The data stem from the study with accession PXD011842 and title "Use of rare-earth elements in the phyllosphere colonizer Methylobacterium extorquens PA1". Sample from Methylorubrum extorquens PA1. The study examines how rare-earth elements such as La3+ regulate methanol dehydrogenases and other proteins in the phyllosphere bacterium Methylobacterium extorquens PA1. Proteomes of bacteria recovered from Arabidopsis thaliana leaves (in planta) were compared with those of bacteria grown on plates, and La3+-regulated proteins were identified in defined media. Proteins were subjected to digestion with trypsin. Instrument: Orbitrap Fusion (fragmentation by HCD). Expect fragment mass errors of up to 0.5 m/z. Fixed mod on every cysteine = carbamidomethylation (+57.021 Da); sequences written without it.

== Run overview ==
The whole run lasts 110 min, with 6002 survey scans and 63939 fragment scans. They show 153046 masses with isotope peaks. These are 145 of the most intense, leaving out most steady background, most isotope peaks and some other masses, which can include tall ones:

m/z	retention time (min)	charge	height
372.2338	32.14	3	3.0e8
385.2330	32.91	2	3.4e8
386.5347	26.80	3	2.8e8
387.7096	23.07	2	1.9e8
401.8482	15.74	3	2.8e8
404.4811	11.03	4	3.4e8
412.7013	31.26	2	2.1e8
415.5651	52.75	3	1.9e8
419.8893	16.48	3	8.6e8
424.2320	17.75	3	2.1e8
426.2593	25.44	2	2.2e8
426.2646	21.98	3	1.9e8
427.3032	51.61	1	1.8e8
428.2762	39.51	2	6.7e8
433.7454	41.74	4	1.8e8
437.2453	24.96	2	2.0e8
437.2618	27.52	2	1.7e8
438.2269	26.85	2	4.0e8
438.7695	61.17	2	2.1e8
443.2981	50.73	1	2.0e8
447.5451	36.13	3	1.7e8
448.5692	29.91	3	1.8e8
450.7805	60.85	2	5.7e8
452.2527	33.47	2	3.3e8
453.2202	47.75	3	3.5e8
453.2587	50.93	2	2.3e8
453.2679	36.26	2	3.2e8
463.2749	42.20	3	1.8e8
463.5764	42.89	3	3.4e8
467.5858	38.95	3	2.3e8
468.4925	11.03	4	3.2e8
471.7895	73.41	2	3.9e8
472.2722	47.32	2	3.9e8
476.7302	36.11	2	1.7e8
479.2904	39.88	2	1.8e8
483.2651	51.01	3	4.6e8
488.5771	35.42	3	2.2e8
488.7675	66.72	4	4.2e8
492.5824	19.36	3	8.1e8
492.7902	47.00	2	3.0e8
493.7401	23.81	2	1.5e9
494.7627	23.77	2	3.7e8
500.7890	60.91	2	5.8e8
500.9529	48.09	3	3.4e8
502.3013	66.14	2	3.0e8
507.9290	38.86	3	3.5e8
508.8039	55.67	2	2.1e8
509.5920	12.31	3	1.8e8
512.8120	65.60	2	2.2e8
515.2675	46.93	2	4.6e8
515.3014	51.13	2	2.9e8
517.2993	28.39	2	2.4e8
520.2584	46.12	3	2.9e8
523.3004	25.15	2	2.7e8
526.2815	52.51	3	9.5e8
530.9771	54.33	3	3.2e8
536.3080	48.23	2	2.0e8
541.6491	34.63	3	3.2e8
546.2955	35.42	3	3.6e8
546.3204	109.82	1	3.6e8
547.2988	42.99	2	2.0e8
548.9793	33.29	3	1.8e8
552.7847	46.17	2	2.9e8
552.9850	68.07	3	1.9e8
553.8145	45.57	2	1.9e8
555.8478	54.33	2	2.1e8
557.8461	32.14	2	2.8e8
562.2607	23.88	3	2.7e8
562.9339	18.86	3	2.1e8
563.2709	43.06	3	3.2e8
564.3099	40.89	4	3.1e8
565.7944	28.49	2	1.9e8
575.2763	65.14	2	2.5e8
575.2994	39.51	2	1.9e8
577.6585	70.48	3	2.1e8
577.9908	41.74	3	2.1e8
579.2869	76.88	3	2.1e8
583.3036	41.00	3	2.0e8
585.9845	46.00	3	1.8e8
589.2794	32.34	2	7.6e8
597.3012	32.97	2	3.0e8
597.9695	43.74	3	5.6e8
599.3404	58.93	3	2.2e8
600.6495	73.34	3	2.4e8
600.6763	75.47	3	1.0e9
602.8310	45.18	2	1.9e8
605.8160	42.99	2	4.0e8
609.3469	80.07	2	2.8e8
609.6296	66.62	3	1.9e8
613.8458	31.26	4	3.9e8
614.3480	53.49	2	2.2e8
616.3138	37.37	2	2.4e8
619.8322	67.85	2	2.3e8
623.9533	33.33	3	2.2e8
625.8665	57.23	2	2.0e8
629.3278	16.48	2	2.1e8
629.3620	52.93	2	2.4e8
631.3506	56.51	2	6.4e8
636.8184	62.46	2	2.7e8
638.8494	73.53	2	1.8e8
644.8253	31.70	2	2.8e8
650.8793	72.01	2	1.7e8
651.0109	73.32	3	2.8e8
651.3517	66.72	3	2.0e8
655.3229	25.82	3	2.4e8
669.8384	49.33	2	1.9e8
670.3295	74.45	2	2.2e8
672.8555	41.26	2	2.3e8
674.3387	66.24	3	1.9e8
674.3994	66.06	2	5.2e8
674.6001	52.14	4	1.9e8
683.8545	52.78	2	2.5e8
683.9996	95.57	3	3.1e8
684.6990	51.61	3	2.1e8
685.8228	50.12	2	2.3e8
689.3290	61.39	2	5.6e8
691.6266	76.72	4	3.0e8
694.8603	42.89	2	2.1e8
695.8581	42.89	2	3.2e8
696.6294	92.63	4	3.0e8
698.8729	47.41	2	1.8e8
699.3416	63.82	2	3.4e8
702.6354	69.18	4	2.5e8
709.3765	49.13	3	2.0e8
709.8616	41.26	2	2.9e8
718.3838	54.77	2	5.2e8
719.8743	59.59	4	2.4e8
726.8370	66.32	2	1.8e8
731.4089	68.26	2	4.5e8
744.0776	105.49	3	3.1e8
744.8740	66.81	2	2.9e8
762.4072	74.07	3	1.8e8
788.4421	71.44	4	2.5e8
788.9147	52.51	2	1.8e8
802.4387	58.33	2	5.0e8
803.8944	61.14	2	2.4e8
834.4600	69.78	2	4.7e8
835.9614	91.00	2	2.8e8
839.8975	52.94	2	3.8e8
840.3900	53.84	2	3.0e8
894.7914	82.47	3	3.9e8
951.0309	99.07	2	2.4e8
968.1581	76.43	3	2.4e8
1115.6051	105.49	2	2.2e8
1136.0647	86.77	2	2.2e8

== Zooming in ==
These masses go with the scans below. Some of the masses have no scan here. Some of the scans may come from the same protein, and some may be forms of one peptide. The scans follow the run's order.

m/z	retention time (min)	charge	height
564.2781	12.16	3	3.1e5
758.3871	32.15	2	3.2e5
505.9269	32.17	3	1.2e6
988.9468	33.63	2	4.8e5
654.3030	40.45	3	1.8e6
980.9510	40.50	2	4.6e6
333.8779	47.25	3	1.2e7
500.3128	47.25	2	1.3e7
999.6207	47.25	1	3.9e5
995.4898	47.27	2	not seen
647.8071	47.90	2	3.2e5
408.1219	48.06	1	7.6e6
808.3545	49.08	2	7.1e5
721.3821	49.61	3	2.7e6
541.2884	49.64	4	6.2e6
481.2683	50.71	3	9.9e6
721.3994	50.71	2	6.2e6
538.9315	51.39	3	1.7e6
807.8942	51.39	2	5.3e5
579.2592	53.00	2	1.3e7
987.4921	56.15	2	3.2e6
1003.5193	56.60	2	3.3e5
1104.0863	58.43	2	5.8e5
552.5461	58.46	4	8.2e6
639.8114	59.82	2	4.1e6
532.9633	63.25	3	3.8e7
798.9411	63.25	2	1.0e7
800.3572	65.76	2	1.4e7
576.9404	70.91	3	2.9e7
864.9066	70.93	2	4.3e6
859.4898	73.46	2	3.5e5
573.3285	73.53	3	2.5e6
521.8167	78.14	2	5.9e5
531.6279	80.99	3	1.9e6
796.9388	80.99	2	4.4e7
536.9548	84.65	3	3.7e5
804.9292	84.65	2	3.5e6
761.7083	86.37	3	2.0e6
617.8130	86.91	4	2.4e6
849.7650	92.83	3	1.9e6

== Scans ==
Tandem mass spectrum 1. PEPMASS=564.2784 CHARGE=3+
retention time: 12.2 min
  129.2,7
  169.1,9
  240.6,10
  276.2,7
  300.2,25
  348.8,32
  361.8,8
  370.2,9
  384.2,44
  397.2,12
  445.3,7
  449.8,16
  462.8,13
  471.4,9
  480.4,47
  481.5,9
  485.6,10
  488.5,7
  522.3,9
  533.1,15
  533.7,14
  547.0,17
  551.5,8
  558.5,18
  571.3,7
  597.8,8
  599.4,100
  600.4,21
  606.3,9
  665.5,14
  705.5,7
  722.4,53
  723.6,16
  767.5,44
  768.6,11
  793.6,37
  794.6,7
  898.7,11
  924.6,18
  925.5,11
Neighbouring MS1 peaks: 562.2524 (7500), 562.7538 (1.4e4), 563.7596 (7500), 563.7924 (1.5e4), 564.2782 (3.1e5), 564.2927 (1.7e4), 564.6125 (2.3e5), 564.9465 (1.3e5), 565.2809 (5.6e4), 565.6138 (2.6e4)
Peptide candidates:
* RQEGQPAMAGNAPHAR | firm, 99%
Annotation:
- 129.2: a1
- 276.2: y5²⁺
- 348.8: b6²⁺
- 361.8: y7²⁺
- 384.2: b7²⁺
- 449.8: b8²⁺
- 462.8: y9²⁺
- 471.4: b4
- 480.4: y4
- 481.5: y4 13C
- 485.6: b9²⁺
- 547.0: y11²⁺
- 551.5: y5
- 558.5: precursor-H2O³⁺
- 599.4: b5
- 600.4: b5 13C
- 606.3: b12²⁺
- 665.5: y6
- 705.5: y7-NH3
- 722.4: y7
- 767.5: b7
- 768.6: b7 13C
- 793.6: y8
- 794.6: y8 13C
- 898.7: b8
- 924.6: y9
- 925.5: y9 13C

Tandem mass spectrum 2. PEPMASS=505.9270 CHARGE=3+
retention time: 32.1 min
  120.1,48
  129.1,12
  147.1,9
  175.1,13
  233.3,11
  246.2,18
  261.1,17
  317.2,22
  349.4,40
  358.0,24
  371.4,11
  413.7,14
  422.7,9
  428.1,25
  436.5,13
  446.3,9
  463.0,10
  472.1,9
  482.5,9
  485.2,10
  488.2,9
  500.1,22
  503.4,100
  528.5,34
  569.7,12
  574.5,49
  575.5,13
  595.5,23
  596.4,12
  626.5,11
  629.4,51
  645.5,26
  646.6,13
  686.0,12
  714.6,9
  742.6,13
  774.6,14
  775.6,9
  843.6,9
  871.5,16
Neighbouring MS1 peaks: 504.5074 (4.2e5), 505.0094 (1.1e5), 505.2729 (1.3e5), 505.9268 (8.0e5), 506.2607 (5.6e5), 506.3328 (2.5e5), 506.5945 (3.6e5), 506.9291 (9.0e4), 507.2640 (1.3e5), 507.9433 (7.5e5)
Peptide candidates:
* VRAPNGFEAAGEAAR | firm, 99%
Annotation:
- 120.1: imm. F
- 175.1: y1
- 246.2: y2
- 317.2: y3
- 436.5: b8²⁺
- 446.3: y4
- 463.0: b9-H2O²⁺
- 472.1: b9²⁺
- 500.1: precursor-H2O³⁺
- 503.4: y5
- 574.5: y6
- 575.5: y6 13C
- 595.5: b6 or y12²⁺
- 645.5: y7
- 646.6: y7 13C
- 742.6: b7
- 774.6: y8
- 775.6: y8 13C
- 871.5: b8

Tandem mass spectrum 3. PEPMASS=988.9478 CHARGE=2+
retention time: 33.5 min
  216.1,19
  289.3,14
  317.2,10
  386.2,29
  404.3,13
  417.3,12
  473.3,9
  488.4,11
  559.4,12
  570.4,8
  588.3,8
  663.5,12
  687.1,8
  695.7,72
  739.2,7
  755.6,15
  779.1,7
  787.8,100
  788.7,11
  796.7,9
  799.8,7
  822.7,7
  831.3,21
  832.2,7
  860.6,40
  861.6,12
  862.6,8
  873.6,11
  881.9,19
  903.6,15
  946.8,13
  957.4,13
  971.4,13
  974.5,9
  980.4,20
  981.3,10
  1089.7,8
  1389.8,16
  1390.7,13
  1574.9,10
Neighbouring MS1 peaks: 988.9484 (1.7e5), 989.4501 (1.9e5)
Peptide candidates:
* SQTSPSPGFNNPGM[Oxidation]AAQNR | firm, 98%
Annotation:
- 216.1: b2
- 289.3: y2 or a3
- 317.2: b3
- 386.2: b4-H2O
- 404.3: b4
- 417.3: y3
- 473.3: a5
- 488.4: y4
- 559.4: y5
- 570.4: b6-H2O
- 588.3: b6
- 695.7: y13²⁺
- 739.2: y14²⁺
- 787.8: y15²⁺
- 831.3: y16²⁺
- 860.6: y8
- 861.6: y8 13C
- 957.4: y9-NH3
- 974.5: y9
- 980.4: precursor-H2O²⁺
- 1089.7: a11
- 1389.8: y13
- 1390.7: y13 13C

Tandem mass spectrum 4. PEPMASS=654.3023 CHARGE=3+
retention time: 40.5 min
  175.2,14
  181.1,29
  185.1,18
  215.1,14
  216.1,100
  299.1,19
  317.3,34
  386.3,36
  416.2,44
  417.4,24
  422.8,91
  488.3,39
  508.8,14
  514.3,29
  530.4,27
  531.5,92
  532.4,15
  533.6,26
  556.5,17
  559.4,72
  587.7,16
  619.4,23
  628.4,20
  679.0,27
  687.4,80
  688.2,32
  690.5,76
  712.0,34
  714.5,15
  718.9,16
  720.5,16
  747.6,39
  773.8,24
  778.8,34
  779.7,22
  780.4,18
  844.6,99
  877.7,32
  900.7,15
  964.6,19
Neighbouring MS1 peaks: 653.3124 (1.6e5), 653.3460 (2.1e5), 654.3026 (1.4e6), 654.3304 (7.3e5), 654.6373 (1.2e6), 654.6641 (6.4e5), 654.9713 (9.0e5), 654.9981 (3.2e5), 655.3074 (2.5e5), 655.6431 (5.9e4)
Relative to scan 3, the neutral mass is about 16.00 Da lighter. Shared peaks include scan 3's b3, y3, y4 and y5. Moved by the same mass, divided by the ion's charge: scan 3's y8 to 844.6, y13²⁺ to 687.4.
Peptide candidates:
* SQTSPSPGFNNPGMAAQNR | firm, 99%
Annotation:
- 175.2: y1
- 317.3: b3
- 417.4: y3
- 422.8: y8²⁺
- 488.3: y4
- 559.4: y5
- 687.4: y13²⁺
- 690.5: y6
- 714.5: a8
- 747.6: y7
- 844.6: y8

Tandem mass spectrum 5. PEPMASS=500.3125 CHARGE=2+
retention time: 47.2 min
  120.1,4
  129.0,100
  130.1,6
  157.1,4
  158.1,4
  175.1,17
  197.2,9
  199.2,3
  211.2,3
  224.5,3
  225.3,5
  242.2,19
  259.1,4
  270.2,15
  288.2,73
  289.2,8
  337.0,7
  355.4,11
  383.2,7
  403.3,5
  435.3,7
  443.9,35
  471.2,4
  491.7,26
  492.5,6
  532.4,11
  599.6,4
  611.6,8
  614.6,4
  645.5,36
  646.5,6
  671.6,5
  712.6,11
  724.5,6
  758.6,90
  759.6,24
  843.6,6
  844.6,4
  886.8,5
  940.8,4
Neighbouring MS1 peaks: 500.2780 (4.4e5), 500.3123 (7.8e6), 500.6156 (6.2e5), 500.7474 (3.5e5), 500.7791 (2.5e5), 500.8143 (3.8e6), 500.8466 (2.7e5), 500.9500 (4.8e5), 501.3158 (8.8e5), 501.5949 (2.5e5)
Peptide candidates:
* IKLLEDIR | firm, 99%
Annotation:
- 157.1: y1-H2O
- 175.1: y1
- 225.3: b2-NH3
- 242.2: b2
- 270.2: y2-H2O
- 288.2: y2
- 355.4: b3
- 403.3: y3
- 443.9: y7²⁺
- 491.7: precursor-H2O²⁺
- 532.4: y4
- 645.5: y5
- 646.5: y5 13C
- 712.6: b6
- 758.6: y6
- 759.6: y6 13C
- 886.8: y7

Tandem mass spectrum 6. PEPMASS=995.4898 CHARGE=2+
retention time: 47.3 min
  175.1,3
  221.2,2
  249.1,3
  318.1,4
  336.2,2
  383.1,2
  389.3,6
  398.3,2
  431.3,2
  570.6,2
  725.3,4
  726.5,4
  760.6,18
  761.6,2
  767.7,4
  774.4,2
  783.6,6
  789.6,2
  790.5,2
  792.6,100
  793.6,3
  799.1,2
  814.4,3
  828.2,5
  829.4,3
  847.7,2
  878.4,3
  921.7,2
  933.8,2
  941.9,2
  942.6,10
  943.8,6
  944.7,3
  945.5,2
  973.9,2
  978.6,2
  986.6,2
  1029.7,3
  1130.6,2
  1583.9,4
Peptide candidates:
* TFSAPPSTATSPGAM[Oxidation]GPIQR | good, 95%
Annotation:
- 175.1: y1
- 221.2: a2
- 249.1: b2
- 318.1: b3-H2O
- 389.3: b4-H2O
- 570.6: y5
- 783.6: y16-H2O²⁺
- 792.6: y16²⁺
- 828.2: y17²⁺
- 942.6: y9
- 943.8: y9 13C
- 986.6: precursor-H2O²⁺
- 1029.7: y10
- 1583.9: y16

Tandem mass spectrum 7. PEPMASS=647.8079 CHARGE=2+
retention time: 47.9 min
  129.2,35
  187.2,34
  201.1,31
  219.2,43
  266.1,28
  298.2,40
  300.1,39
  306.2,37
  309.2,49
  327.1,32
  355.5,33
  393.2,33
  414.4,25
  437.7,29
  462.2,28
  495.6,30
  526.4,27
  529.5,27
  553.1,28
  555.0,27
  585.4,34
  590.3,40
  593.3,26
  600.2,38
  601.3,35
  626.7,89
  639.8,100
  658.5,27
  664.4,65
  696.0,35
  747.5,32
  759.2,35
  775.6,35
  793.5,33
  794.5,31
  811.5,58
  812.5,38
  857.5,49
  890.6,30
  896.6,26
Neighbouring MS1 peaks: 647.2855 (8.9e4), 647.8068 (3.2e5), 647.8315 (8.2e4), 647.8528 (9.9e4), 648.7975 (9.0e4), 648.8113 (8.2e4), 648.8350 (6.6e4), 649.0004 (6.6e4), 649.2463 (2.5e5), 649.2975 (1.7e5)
Peptide candidates:
* EGPAEFATVAM[Oxidation]R | firm, 99%
Annotation:
- 187.2: b2
- 266.1: b3-H2O
- 393.2: y3
- 555.0: y10²⁺
- 593.3: y5
- 664.4: y6
- 811.5: y7
- 812.5: y7 13C

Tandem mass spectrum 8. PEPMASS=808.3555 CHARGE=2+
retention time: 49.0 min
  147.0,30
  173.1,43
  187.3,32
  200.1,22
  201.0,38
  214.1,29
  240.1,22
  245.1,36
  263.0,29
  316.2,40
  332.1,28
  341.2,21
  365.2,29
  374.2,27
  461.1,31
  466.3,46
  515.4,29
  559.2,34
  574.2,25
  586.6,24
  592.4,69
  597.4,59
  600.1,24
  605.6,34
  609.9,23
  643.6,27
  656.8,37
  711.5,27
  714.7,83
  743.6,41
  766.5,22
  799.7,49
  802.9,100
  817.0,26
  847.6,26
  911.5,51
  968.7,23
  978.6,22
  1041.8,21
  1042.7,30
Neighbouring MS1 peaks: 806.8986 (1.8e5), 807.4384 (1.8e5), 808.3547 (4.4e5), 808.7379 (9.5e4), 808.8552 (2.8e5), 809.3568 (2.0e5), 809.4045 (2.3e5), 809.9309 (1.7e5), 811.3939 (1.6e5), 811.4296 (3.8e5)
Peptide candidates:
* ISDEEMNTVMTAM[Oxidation]K | firm, 98%
Annotation:
- 147.0: y1
- 173.1: a2
- 201.0: b2
- 316.2: b3
- 365.2: y3
- 466.3: y4
- 574.2: b5
- 586.6: y10²⁺
- 597.4: y5
- 799.7: precursor-H2O²⁺
- 911.5: y8
- 1042.7: y9

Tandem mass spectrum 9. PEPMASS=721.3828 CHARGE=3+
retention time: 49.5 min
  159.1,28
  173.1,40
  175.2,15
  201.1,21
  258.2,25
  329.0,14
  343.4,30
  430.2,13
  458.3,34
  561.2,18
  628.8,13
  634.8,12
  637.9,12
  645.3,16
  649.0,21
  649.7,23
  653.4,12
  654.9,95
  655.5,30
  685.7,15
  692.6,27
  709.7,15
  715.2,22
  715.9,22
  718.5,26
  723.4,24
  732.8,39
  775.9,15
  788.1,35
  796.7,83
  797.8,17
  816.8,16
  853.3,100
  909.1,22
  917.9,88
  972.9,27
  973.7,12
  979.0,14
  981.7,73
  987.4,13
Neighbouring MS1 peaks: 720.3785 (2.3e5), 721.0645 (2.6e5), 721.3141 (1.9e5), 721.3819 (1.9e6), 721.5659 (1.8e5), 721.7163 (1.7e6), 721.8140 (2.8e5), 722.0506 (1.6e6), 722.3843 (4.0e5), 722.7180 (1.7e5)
Peptide candidates:
* SLQEIQSAYGREDVAALRR | firm, 99%
Annotation:
- 173.1: a2
- 175.2: y1
- 201.1: b2
- 258.2: y4²⁺
- 329.0: b3
- 343.4: y6²⁺
- 430.2: a4 or y11-H2O³⁺
- 458.3: b4
- 653.4: y11²⁺
- 654.9: y17³⁺
- 692.6: y18³⁺
- 723.4: y13-H2O²⁺
- 732.8: y13²⁺
- 796.7: y14²⁺
- 853.3: y15²⁺
- 917.9: y16²⁺
- 981.7: y17²⁺

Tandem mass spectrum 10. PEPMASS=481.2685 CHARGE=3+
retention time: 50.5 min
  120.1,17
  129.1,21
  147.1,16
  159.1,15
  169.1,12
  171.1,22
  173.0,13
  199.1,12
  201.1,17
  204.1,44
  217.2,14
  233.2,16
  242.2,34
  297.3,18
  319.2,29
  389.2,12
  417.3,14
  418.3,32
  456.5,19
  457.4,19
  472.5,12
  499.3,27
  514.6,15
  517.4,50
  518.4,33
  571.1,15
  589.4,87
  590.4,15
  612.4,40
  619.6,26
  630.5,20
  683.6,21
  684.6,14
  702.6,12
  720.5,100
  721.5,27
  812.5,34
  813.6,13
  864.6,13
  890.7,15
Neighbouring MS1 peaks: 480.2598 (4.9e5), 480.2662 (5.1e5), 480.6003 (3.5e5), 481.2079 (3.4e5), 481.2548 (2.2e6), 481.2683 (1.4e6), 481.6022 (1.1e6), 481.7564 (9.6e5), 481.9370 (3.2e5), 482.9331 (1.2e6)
Peptide candidates:
* KPDSAIAEIVVDGK | firm, 99%
Annotation:
- 129.1: y1-H2O
- 147.1: y1
- 171.1: b3²⁺
- 204.1: y2
- 319.2: y3
- 418.3: y4
- 472.5: y9²⁺
- 499.3: b5 or y5-H2O
- 517.4: y5
- 612.4: b6
- 630.5: y6
- 683.6: b7
- 812.5: b8
- 813.6: b8 13C

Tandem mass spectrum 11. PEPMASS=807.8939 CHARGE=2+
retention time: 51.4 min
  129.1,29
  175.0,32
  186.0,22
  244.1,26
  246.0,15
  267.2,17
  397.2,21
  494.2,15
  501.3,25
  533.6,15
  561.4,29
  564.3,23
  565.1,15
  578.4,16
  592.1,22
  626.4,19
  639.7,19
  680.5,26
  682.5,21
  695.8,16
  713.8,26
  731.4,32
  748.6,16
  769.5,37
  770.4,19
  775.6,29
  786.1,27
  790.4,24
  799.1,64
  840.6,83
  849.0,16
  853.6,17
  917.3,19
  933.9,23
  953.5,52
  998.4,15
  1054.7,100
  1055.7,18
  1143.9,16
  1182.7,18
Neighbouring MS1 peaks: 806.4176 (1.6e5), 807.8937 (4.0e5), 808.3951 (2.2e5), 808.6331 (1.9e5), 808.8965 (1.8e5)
Peptide candidates:
* TSEDKTIASMTGFAR | firm, 99%
Annotation:
- 561.4: b5
- 592.1: y11²⁺
- 682.5: y6
- 748.6: y14-H2O²⁺
- 769.5: y7
- 770.4: y7 13C
- 775.6: b7
- 799.1: precursor-H2O²⁺
- 840.6: y8
- 953.5: y9
- 1054.7: y10
- 1055.7: y10 13C
- 1182.7: y11

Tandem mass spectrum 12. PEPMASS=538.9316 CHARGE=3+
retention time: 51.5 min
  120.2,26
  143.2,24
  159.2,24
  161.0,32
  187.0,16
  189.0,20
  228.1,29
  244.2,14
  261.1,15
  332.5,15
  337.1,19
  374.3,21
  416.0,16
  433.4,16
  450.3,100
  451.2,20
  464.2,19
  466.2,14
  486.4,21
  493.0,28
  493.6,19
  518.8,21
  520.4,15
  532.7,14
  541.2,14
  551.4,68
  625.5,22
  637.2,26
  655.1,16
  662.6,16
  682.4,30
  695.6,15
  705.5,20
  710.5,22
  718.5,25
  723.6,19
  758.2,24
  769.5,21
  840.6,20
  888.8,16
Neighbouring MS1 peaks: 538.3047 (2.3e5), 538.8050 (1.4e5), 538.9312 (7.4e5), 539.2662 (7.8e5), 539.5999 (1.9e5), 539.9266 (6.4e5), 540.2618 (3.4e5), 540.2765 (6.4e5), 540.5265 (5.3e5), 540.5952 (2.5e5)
Same neutral mass as scan 11, in a different charge state and at about the same time. Shared peaks include scan 11's y6, y7 and y8.
Peptide candidates:
* TSEDKTIASMTGFAR | firm, 99%
Annotation:
- 120.2: imm. F
- 161.0: a2
- 450.3: y4
- 451.2: y4 13C
- 551.4: y5
- 662.6: b6
- 682.4: y6
- 769.5: y7
- 840.6: y8

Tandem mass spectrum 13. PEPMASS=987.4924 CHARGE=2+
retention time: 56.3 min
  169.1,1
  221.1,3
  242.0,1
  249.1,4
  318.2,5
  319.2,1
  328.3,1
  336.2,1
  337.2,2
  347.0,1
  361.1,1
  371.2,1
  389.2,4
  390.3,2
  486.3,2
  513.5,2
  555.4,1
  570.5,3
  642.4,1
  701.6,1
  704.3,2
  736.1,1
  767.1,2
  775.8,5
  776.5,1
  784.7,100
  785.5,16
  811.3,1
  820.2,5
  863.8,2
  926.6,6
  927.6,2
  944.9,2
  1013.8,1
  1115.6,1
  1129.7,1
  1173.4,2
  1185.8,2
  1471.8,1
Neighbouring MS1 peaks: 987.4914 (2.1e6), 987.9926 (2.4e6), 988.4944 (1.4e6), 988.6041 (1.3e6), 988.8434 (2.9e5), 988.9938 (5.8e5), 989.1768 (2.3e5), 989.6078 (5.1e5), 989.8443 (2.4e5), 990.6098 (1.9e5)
Relative to scan 6, this peptide measures about 15.99 Da lighter. Recurring here: that scan's b2 and y5. Moved by the same mass, divided by the ion's charge: scan 6's y9 to 926.6, y16²⁺ to 784.7, y17²⁺ to 820.2.
Peptide candidates:
* TFSAPPSTATSPGAMGPIQR | firm, 99%
Annotation:
- 221.1: a2
- 249.1: b2
- 318.2: b3-H2O
- 389.2: b4-H2O
- 570.5: y5
- 775.8: y16-H2O²⁺
- 784.7: y16²⁺
- 820.2: y17²⁺
- 863.8: y18²⁺
- 926.6: y9
- 927.6: y9 13C
- 1185.8: y12

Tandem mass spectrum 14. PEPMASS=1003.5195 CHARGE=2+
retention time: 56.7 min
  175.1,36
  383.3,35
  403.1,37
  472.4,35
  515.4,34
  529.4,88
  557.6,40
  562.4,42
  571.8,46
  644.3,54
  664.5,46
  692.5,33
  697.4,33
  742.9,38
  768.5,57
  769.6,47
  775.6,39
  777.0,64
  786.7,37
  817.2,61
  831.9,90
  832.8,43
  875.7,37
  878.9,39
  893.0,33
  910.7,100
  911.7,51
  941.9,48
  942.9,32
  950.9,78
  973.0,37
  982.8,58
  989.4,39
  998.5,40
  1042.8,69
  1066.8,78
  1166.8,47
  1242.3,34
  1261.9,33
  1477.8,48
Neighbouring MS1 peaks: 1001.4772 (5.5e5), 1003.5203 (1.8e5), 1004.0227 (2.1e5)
Peptide candidates:
* SLQEIQSAYGREDVAALR | good, 90%
Annotation:
- 175.1: y1
- 529.4: y5
- 644.3: y6
- 768.5: b7-H2O
- 786.7: b7
- 1477.8: b13

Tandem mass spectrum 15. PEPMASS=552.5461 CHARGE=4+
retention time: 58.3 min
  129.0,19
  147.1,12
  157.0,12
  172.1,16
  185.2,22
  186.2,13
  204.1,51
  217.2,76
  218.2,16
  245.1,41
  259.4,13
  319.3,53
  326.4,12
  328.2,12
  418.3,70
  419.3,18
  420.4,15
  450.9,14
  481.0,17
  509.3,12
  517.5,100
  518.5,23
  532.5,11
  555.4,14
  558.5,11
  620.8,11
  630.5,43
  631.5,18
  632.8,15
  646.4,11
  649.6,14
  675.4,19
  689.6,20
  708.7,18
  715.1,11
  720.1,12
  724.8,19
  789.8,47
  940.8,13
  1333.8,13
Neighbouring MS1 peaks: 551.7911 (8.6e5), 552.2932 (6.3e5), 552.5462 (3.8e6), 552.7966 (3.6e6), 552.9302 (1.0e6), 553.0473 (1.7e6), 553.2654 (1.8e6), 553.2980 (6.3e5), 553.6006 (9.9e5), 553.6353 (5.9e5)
Compared with scan 10, the neutral mass is about 765.37 Da heavier. The peaks in common include scan 10's y1, y2, y3, y4, y5 and y6.
Peptide candidates:
* MLTYEKKPDSAIAEIVVDGK | firm, 99%
Annotation:
- 147.1: y1
- 204.1: y2
- 217.2: a2
- 245.1: b2
- 259.4: y5²⁺
- 319.3: y3
- 328.2: b3-H2O
- 418.3: y4
- 419.3: y4 13C
- 509.3: b4
- 517.5: y5
- 518.5: y5 13C
- 630.5: y6
- 631.5: y6 13C
- 632.8: b11²⁺
- 689.6: b12²⁺
- 724.8: b13²⁺
- 789.8: b14²⁺

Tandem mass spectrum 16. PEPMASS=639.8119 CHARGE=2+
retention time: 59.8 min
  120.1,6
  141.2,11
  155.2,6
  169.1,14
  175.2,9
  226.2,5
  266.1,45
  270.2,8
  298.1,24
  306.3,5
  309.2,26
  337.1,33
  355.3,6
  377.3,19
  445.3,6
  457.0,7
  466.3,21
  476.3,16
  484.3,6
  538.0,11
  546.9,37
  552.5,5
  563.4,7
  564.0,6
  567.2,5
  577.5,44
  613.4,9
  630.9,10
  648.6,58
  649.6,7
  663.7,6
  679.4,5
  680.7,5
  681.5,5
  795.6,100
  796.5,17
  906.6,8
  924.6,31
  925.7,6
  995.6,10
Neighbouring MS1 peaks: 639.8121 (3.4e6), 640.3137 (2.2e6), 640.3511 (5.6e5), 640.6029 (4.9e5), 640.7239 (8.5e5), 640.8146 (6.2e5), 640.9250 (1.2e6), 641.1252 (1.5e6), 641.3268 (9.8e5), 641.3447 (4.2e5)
Compared with scan 7, the neutral mass is about 15.99 Da lighter. Moved by the same mass, divided by the ion's charge: scan 7's y3 to 377.3, y5 to 577.5, y6 to 648.6, y7 to 795.6, y10²⁺ to 546.9.
Peptide candidates:
* EGPAEFATVAMR | firm, 99%
Annotation:
- 120.1: imm. F
- 169.1: b2-H2O
- 175.2: y1
- 266.1: b3-H2O
- 306.3: y2
- 337.1: b4-H2O
- 355.3: b4
- 377.3: y3
- 466.3: b5-H2O
- 476.3: y4
- 484.3: b5
- 538.0: y10-H2O²⁺
- 546.9: y10²⁺
- 577.5: y5
- 613.4: b6-H2O
- 630.9: precursor-H2O²⁺
- 648.6: y6
- 649.6: y6 13C
- 795.6: y7
- 796.5: y7 13C
- 906.6: y8-H2O
- 924.6: y8
- 925.7: y8 13C
- 995.6: y9

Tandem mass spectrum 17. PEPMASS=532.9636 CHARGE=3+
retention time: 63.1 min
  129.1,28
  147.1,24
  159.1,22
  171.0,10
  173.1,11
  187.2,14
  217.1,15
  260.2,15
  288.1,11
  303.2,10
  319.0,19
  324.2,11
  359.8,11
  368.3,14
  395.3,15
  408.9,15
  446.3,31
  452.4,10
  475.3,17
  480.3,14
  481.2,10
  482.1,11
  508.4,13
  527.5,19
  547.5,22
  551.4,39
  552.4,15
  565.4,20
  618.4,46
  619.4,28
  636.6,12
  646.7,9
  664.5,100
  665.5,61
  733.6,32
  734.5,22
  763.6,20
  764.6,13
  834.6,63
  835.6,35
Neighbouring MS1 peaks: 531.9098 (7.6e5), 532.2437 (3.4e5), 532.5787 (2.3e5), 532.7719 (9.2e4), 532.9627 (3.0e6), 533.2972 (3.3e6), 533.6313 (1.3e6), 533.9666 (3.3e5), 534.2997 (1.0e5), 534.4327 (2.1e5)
Peptide candidates:
* GVSHVALVTDATWLK | firm, 99%
Annotation:
- 129.1: a2 or y1-H2O
- 147.1: y1
- 159.1: imm. W
- 260.2: y2
- 446.3: y3
- 452.4: y12³⁺ or a5
- 480.3: b5
- 547.5: y4
- 551.4: b6
- 552.4: b6 13C
- 618.4: y5
- 664.5: b7
- 733.6: y6
- 763.6: b8
- 764.6: b8 13C
- 834.6: y7
- 835.6: y7 13C

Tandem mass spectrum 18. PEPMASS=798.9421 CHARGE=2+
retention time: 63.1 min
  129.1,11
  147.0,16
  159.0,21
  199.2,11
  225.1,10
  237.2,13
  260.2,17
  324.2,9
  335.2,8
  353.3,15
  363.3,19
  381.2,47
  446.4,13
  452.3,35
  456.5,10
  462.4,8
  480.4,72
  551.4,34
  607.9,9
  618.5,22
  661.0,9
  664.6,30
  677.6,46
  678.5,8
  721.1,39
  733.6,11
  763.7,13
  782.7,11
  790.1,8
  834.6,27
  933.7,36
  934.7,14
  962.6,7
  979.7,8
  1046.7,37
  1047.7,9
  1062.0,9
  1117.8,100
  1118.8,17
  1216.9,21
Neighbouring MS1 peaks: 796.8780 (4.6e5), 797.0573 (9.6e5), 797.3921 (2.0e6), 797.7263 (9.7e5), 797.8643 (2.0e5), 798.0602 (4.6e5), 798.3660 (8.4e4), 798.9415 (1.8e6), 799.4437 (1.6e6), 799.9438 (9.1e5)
The same neutral mass as scan 17, at another charge and at about the same time. Recurring here: that scan's b5, b6, b7, b8, y3, y5, y6 and y7.
Peptide candidates:
* GVSHVALVTDATWLK | firm, 99%
Annotation:
- 353.3: a4
- 363.3: b4-H2O
- 381.2: b4
- 446.4: y3
- 462.4: b5-H2O
- 480.4: b5
- 551.4: b6
- 618.5: y5
- 664.6: b7
- 677.6: y12²⁺
- 721.1: y13²⁺
- 733.6: y6
- 763.7: b8
- 790.1: precursor-H2O²⁺
- 834.6: y7
- 933.7: y8
- 934.7: y8 13C
- 962.6: b10-NH3
- 979.7: b10
- 1046.7: y9
- 1047.7: y9 13C
- 1117.8: y10
- 1118.8: y10 13C
- 1216.9: y11

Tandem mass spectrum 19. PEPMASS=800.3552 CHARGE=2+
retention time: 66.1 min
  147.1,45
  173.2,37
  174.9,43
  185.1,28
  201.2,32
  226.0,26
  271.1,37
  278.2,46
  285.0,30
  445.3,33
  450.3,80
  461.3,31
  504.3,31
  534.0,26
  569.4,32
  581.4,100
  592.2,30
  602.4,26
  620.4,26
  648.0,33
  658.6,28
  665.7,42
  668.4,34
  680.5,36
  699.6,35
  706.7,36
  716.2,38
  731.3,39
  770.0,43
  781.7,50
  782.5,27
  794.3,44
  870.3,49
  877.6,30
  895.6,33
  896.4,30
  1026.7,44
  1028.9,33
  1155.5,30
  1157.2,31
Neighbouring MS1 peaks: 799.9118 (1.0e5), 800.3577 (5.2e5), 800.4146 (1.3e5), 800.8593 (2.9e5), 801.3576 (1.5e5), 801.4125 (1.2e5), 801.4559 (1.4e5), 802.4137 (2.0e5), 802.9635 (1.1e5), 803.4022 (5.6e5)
Relative to scan 8, the neutral mass is about 16.00 Da lighter. The peaks in common include that scan's b2. Shifted by that mass: that scan's y4 to 450.3, y5 to 581.4, y8 to 895.6, y9 to 1026.7.
Peptide candidates:
* ISDEEMNTVMTAMK | firm, 99%
Annotation:
- 173.2: a2
- 201.2: b2
- 278.2: y2
- 445.3: b4
- 450.3: y4
- 581.4: y5
- 680.5: y6
- 781.7: y7
- 782.5: y7 13C
- 895.6: y8
- 1026.7: y9
- 1155.5: y10

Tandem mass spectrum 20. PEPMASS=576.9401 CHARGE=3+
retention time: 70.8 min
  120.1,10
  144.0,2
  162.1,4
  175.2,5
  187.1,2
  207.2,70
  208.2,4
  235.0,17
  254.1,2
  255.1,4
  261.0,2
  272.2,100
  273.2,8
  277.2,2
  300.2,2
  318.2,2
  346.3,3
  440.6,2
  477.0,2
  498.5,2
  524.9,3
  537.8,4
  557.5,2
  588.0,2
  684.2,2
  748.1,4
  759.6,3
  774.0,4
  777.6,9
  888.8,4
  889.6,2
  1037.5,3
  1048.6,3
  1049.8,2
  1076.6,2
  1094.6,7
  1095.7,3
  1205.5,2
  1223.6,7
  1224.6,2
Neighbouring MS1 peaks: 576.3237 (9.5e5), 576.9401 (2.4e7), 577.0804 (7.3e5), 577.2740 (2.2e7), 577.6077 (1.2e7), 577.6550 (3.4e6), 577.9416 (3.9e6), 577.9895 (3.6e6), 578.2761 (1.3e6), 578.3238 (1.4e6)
Peptide candidates:
* SFEGMEPAAFFKDPR | good, 90%
Annotation:
- 120.1: imm. F
- 175.2: y1
- 207.2: a2
- 235.0: b2
- 254.1: y2-H2O
- 255.1: y2-NH3
- 272.2: y2
- 346.3: b3-H2O
- 524.9: y9²⁺
- 748.1: y13²⁺
- 777.6: b14²⁺
- 1048.6: y9
- 1049.8: y9 13C

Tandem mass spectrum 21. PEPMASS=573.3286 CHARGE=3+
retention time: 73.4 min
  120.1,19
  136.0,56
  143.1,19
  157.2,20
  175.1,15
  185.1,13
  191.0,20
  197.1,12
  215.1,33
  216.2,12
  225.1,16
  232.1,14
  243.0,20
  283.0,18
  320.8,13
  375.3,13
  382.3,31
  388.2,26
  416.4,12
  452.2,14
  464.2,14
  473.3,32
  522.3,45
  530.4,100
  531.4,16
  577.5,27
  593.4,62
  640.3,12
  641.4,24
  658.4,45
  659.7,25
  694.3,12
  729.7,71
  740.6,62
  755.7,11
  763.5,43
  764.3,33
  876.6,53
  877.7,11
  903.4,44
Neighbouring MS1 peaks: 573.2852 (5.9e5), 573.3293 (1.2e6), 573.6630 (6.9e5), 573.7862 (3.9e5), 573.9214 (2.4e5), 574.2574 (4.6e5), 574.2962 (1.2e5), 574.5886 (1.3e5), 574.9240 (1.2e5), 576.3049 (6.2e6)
Peptide candidates:
* AHLAAIGELLAQGGAIGR | firm, 99%
Annotation:
- 157.2: y1-H2O
- 175.1: y1
- 197.1: b4²⁺
- 232.1: y2
- 375.3: b4-H2O
- 382.3: b8²⁺
- 416.4: y4
- 464.2: b5
- 473.3: y5
- 530.4: y6
- 531.4: y6 13C
- 577.5: b6
- 641.4: y7-NH3
- 658.4: y7
- 729.7: y8
- 755.7: y16²⁺
- 763.5: b8
- 876.6: b9
- 877.7: b9 13C

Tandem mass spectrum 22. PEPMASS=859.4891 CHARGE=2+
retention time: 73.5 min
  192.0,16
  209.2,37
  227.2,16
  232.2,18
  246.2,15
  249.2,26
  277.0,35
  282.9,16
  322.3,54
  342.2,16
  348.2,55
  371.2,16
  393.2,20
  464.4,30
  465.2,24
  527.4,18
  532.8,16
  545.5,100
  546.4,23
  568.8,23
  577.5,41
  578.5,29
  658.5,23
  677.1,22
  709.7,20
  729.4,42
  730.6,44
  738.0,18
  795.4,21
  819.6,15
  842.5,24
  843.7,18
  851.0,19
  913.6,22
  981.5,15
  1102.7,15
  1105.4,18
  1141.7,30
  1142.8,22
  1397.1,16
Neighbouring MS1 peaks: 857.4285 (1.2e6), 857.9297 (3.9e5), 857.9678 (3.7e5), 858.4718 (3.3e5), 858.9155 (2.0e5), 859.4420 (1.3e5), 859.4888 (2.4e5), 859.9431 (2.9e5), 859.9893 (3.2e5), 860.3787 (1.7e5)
The same neutral mass as scan 21, in a different charge state and at about the same time. Recurring here: that scan's b5, b6, y2, y7 and y8.
Peptide candidates:
* AHLAAIGELLAQGGAIGR | firm, 99%
Annotation:
- 209.2: b2
- 232.2: y2
- 322.3: b3
- 393.2: b4
- 464.4: b5
- 577.5: b6
- 658.5: y7
- 729.4: y8
- 842.5: y9
- 1141.7: y12
- 1142.8: y12 13C

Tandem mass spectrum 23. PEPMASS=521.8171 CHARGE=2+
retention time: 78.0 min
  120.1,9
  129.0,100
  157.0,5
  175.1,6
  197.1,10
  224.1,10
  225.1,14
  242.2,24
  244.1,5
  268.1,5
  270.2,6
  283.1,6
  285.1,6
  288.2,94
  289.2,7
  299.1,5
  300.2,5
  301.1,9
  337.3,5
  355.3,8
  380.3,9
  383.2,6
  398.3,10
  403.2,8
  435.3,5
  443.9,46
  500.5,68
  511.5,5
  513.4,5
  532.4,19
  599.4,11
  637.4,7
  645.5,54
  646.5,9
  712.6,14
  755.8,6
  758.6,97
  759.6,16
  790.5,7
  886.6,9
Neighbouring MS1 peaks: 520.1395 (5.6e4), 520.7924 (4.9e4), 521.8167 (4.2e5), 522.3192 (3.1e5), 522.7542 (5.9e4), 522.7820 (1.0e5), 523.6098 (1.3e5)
Compared with scan 5, the neutral mass is about 43.01 Da heavier. Shared peaks include scan 5's y1, y2, y3, y4, y5, y6, y7 and y7²⁺. Shifted by that mass: scan 5's b2 to 285.1, b3 to 398.3.
Peptide candidates:
* [Carbamyl]-IKLLEDIR | good, 85%
Annotation:
- 129.0: a1
- 175.1: y1
- 268.1: b2-NH3
- 270.2: y2-H2O
- 285.1: b2
- 288.2: y2
- 380.3: b3-H2O
- 398.3: b3
- 403.2: y3
- 443.9: y7²⁺
- 511.5: b4
- 532.4: y4
- 645.5: y5
- 646.5: y5 13C
- 758.6: y6
- 759.6: y6 13C
- 886.6: y7

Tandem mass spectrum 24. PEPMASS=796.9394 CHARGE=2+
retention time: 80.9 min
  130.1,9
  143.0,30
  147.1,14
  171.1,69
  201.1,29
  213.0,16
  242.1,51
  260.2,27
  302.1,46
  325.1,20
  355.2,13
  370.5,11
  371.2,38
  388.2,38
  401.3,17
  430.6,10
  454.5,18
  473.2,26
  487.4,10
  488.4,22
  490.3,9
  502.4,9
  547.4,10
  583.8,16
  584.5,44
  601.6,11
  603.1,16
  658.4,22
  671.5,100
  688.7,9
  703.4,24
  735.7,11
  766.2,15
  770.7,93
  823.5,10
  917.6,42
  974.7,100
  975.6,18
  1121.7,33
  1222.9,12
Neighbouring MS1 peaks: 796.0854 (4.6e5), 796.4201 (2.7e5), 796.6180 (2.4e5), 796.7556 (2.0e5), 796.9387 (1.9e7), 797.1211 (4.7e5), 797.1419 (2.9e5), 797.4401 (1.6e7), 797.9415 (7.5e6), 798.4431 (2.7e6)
Peptide candidates:
* AVAETFGFVSPVQIK | firm, 99%
Annotation:
- 130.1: y1-NH3
- 143.0: a2
- 147.1: y1
- 171.1: b2
- 242.1: b3
- 260.2: y2
- 371.2: b4
- 388.2: y3
- 454.5: b5-H2O
- 487.4: y4
- 584.5: y5
- 603.1: y11-H2O²⁺
- 658.4: b7-H2O
- 671.5: y6
- 770.7: y7
- 823.5: b8
- 917.6: y8
- 974.7: y9
- 975.6: y9 13C
- 1121.7: y10
- 1222.9: y11

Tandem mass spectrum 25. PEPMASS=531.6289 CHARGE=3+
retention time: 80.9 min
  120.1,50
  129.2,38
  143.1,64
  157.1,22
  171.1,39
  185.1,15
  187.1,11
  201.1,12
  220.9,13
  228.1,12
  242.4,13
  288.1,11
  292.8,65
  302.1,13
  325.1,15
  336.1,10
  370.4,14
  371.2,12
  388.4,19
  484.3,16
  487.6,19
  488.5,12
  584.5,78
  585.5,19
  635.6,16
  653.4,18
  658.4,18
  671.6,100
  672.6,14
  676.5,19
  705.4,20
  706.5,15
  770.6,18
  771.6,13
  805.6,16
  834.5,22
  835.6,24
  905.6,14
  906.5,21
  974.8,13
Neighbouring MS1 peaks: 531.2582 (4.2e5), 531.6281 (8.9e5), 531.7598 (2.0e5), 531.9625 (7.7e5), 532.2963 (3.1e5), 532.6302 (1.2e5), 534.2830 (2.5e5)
Same neutral mass as scan 24, in a different charge state and at about the same time. Shared peaks include that scan's b2, b3, y3, y4, y5, y6, y7 and y9.
Peptide candidates:
* AVAETFGFVSPVQIK | firm, 99%
Annotation:
- 120.1: imm. F
- 129.2: y1-H2O
- 143.1: a2
- 171.1: b2
- 242.4: b3
- 292.8: y5²⁺
- 370.4: y3-H2O
- 388.4: y3
- 487.6: y4
- 584.5: y5
- 585.5: y5 13C
- 658.4: b13-H2O²⁺ or b7-H2O
- 671.6: y6
- 672.6: y6 13C
- 676.5: b7 or y12²⁺
- 770.6: y7
- 974.8: y9

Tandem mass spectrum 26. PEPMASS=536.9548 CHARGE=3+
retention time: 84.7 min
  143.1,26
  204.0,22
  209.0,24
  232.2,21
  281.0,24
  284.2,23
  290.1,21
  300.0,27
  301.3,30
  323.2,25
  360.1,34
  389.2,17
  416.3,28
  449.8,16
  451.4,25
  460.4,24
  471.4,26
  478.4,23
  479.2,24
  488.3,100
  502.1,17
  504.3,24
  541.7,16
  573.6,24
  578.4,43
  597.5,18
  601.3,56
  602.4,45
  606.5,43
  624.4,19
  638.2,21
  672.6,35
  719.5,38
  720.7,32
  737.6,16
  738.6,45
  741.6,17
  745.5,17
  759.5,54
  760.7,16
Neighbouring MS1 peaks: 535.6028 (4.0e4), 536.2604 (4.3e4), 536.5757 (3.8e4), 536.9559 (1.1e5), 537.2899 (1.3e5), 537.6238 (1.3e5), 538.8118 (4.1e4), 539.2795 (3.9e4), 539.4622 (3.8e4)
Peptide candidates:
* EPGGPWLLSAIQQGR | firm, 99%
Annotation:
- 209.0: b2-H2O
- 232.2: y2
- 284.2: b3
- 301.3: y5²⁺
- 323.2: b4-H2O
- 360.1: y3
- 460.4: b9-H2O²⁺
- 488.3: y4
- 601.3: y5
- 624.4: b6
- 672.6: y6
- 737.6: b7
- 759.5: y7
- 760.7: y7 13C

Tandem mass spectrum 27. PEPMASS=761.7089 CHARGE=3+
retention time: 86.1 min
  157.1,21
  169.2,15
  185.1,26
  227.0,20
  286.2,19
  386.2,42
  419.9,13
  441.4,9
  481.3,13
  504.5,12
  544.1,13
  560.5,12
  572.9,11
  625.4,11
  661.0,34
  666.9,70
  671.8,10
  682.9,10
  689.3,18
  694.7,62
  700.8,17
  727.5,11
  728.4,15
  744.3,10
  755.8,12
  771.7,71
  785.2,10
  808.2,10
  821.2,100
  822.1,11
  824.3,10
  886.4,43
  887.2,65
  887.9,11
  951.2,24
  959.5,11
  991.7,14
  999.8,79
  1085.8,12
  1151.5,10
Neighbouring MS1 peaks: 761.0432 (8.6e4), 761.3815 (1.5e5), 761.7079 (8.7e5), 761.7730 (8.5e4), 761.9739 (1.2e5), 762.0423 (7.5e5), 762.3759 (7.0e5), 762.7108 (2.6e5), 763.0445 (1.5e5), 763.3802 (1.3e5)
Peptide candidates:
* LATPEMVSYFEEDLRANAAR | good, 90%
Annotation:
- 157.1: a2 or y1-H2O
- 185.1: b2
- 286.2: b3
- 386.2: y7²⁺
- 572.9: y10²⁺
- 666.9: y17³⁺
- 755.8: precursor-H2O³⁺
- 771.7: y13²⁺
- 821.2: y14²⁺
- 886.4: y8
- 951.2: y16²⁺
- 999.8: y17²⁺
- 1085.8: y19²⁺

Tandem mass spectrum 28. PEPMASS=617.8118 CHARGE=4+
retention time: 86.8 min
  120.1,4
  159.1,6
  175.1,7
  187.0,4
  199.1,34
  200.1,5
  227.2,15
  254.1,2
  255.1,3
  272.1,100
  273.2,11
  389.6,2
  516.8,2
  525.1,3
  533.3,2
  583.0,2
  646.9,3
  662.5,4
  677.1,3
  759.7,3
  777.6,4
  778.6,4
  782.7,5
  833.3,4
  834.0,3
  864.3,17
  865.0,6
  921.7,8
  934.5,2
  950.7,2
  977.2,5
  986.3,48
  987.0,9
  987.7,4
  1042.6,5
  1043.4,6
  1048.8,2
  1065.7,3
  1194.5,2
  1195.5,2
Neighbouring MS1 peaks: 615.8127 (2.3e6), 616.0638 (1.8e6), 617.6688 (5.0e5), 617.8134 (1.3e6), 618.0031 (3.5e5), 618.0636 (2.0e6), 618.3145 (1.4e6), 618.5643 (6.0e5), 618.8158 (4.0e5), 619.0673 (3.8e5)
Peptide candidates:
* LLEDIRSFEGMEPAAFFKDPR | good, 90%
Annotation:
- 120.1: imm. F
- 175.1: y1
- 199.1: a2
- 227.2: b2
- 254.1: y2-H2O
- 255.1: y2-NH3
- 272.1: y2
- 662.5: y5
- 865.0: y15²⁺

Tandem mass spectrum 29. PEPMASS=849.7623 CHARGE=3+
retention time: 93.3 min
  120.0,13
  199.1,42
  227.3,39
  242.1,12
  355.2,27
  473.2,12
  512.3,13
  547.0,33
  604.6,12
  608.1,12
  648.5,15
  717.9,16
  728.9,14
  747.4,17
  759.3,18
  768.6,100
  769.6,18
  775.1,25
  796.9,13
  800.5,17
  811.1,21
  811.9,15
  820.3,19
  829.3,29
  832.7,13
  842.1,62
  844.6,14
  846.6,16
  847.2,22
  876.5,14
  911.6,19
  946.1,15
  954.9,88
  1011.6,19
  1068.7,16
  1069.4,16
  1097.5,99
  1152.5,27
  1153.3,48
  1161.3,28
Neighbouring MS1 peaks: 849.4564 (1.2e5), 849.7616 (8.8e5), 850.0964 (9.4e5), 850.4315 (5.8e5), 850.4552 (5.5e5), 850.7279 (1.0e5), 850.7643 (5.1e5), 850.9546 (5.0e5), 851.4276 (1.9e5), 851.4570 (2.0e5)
Peptide candidates:
* LLQGDLSEAWREGPAEFATVAMR | good, 90%
Annotation:
- 120.0: imm. F
- 199.1: a2
- 227.3: b2
- 355.2: b3
- 547.0: y10²⁺
- 648.5: y6
- 717.9: y13²⁺
- 811.1: y14²⁺
- 846.6: y15²⁺
- 954.9: y17²⁺
- 1068.7: y19²⁺
- 1097.5: y20²⁺
- 1161.3: y21²⁺

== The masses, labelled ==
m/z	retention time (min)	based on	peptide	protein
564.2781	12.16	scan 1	RQEGQPAMAGNAPHAR	TIM44-like domain-containing protein (A0AAX3WLQ0)
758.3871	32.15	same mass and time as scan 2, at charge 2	VRAPNGFEAAGEAAR	YicC family protein (A0AAX3WPE8)
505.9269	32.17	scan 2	VRAPNGFEAAGEAAR	YicC family protein (A0AAX3WPE8)
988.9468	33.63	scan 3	SQTSPSPGFNNPGM[Oxidation]AAQNR	TIM44-like domain-containing protein (A0AAX3WLQ0)
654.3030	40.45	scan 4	SQTSPSPGFNNPGMAAQNR	TIM44-like domain-containing protein (A0AAX3WLQ0)
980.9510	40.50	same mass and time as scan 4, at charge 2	SQTSPSPGFNNPGMAAQNR	TIM44-like domain-containing protein (A0AAX3WLQ0)
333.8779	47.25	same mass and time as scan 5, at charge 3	IKLLEDIR	STAS/SEC14 domain-containing protein (A0A1S1P1V3)
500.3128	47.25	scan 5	IKLLEDIR	STAS/SEC14 domain-containing protein (A0A1S1P1V3)
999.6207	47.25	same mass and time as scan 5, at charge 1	IKLLEDIR	STAS/SEC14 domain-containing protein (A0A1S1P1V3)
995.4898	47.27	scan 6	TFSAPPSTATSPGAM[Oxidation]GPIQR	TIM44-like domain-containing protein (A0AAX3WLQ0)
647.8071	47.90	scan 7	EGPAEFATVAM[Oxidation]R	TIM44-like domain-containing protein (A0AAX3WLQ0)
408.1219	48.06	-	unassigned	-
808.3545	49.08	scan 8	ISDEEMNTVMTAM[Oxidation]K	STAS/SEC14 domain-containing protein (A0A1S1P1V3)
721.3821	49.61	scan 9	SLQEIQSAYGREDVAALRR	TIM44-like domain-containing protein (A0AAX3WLQ0)
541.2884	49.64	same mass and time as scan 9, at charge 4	SLQEIQSAYGREDVAALRR	TIM44-like domain-containing protein (A0AAX3WLQ0)
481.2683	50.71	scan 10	KPDSAIAEIVVDGK	STAS/SEC14 domain-containing protein (A0A1S1P1V3)
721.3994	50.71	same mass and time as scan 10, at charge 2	KPDSAIAEIVVDGK	STAS/SEC14 domain-containing protein (A0A1S1P1V3)
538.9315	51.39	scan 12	TSEDKTIASMTGFAR	a variant or close relative of YicC family protein (A0AAX3WPE8)
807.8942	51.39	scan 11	TSEDKTIASMTGFAR	a variant or close relative of YicC family protein (A0AAX3WPE8)
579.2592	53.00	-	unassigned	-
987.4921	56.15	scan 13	TFSAPPSTATSPGAMGPIQR	TIM44-like domain-containing protein (A0AAX3WLQ0)
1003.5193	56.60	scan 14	SLQEIQSAYGREDVAALR	TIM44-like domain-containing protein (A0AAX3WLQ0)
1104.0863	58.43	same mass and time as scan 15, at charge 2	MLTYEKKPDSAIAEIVVDGK	STAS/SEC14 domain-containing protein (A0A1S1P1V3)
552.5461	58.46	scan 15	MLTYEKKPDSAIAEIVVDGK	STAS/SEC14 domain-containing protein (A0A1S1P1V3)
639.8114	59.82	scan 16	EGPAEFATVAMR	TIM44-like domain-containing protein (A0AAX3WLQ0)
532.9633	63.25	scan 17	GVSHVALVTDATWLK	STAS/SEC14 domain-containing protein (A0A1S1P1V3)
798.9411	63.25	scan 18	GVSHVALVTDATWLK	STAS/SEC14 domain-containing protein (A0A1S1P1V3)
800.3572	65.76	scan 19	ISDEEMNTVMTAMK	STAS/SEC14 domain-containing protein (A0A1S1P1V3)
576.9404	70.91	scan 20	SFEGMEPAAFFKDPR	STAS/SEC14 domain-containing protein (A0A1S1P1V3)
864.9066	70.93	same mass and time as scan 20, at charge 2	SFEGMEPAAFFKDPR	STAS/SEC14 domain-containing protein (A0A1S1P1V3)
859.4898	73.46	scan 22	AHLAAIGELLAQGGAIGR	YicC family protein (A0AAX3WPE8)
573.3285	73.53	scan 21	AHLAAIGELLAQGGAIGR	YicC family protein (A0AAX3WPE8)
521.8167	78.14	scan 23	[Carbamyl]-IKLLEDIR	STAS/SEC14 domain-containing protein (A0A1S1P1V3)
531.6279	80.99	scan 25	AVAETFGFVSPVQIK	STAS/SEC14 domain-containing protein (A0A1S1P1V3)
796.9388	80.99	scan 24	AVAETFGFVSPVQIK	STAS/SEC14 domain-containing protein (A0A1S1P1V3)
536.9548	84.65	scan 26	EPGGPWLLSAIQQGR	TIM44-like domain-containing protein (A0AAX3WLQ0)
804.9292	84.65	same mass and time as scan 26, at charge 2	EPGGPWLLSAIQQGR	TIM44-like domain-containing protein (A0AAX3WLQ0)
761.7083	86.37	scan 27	LATPEMVSYFEEDLRANAAR	TIM44-like domain-containing protein (A0AAX3WLQ0)
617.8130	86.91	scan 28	LLEDIRSFEGMEPAAFFKDPR	STAS/SEC14 domain-containing protein (A0A1S1P1V3)
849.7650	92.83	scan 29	LLQGDLSEAWREGPAEFATVAMR	TIM44-like domain-containing protein (A0AAX3WLQ0)

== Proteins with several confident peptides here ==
- Scans 1, 3, 4, 6, 7, 9, 13, 14, 16, 26, 27 and 29: 9 peptides of TIM44-like domain-containing protein (KEC54_12730, A0AAX3WLQ0, Methylorubrum extorquens). These scans cover residues 45-83, 143-158, 202-240, 251-273 and 305-319 of its 319 residues.
- Scans 2, 11, 12, 21 and 22: 3 peptides of YicC family protein (KEC54_11470, A0AAX3WPE8, Methylorubrum extorquens) or of its close relatives.
- Scans 5, 8, 10, 15, 17, 18, 19, 20, 23, 24, 25 and 28: 8 peptides of STAS/SEC14 domain-containing protein (BK022_08725, A0A1S1P1V3, Methylorubrum extorquens). These scans cover residues 1-34, 43-65 and 73-102 of its 120 residues.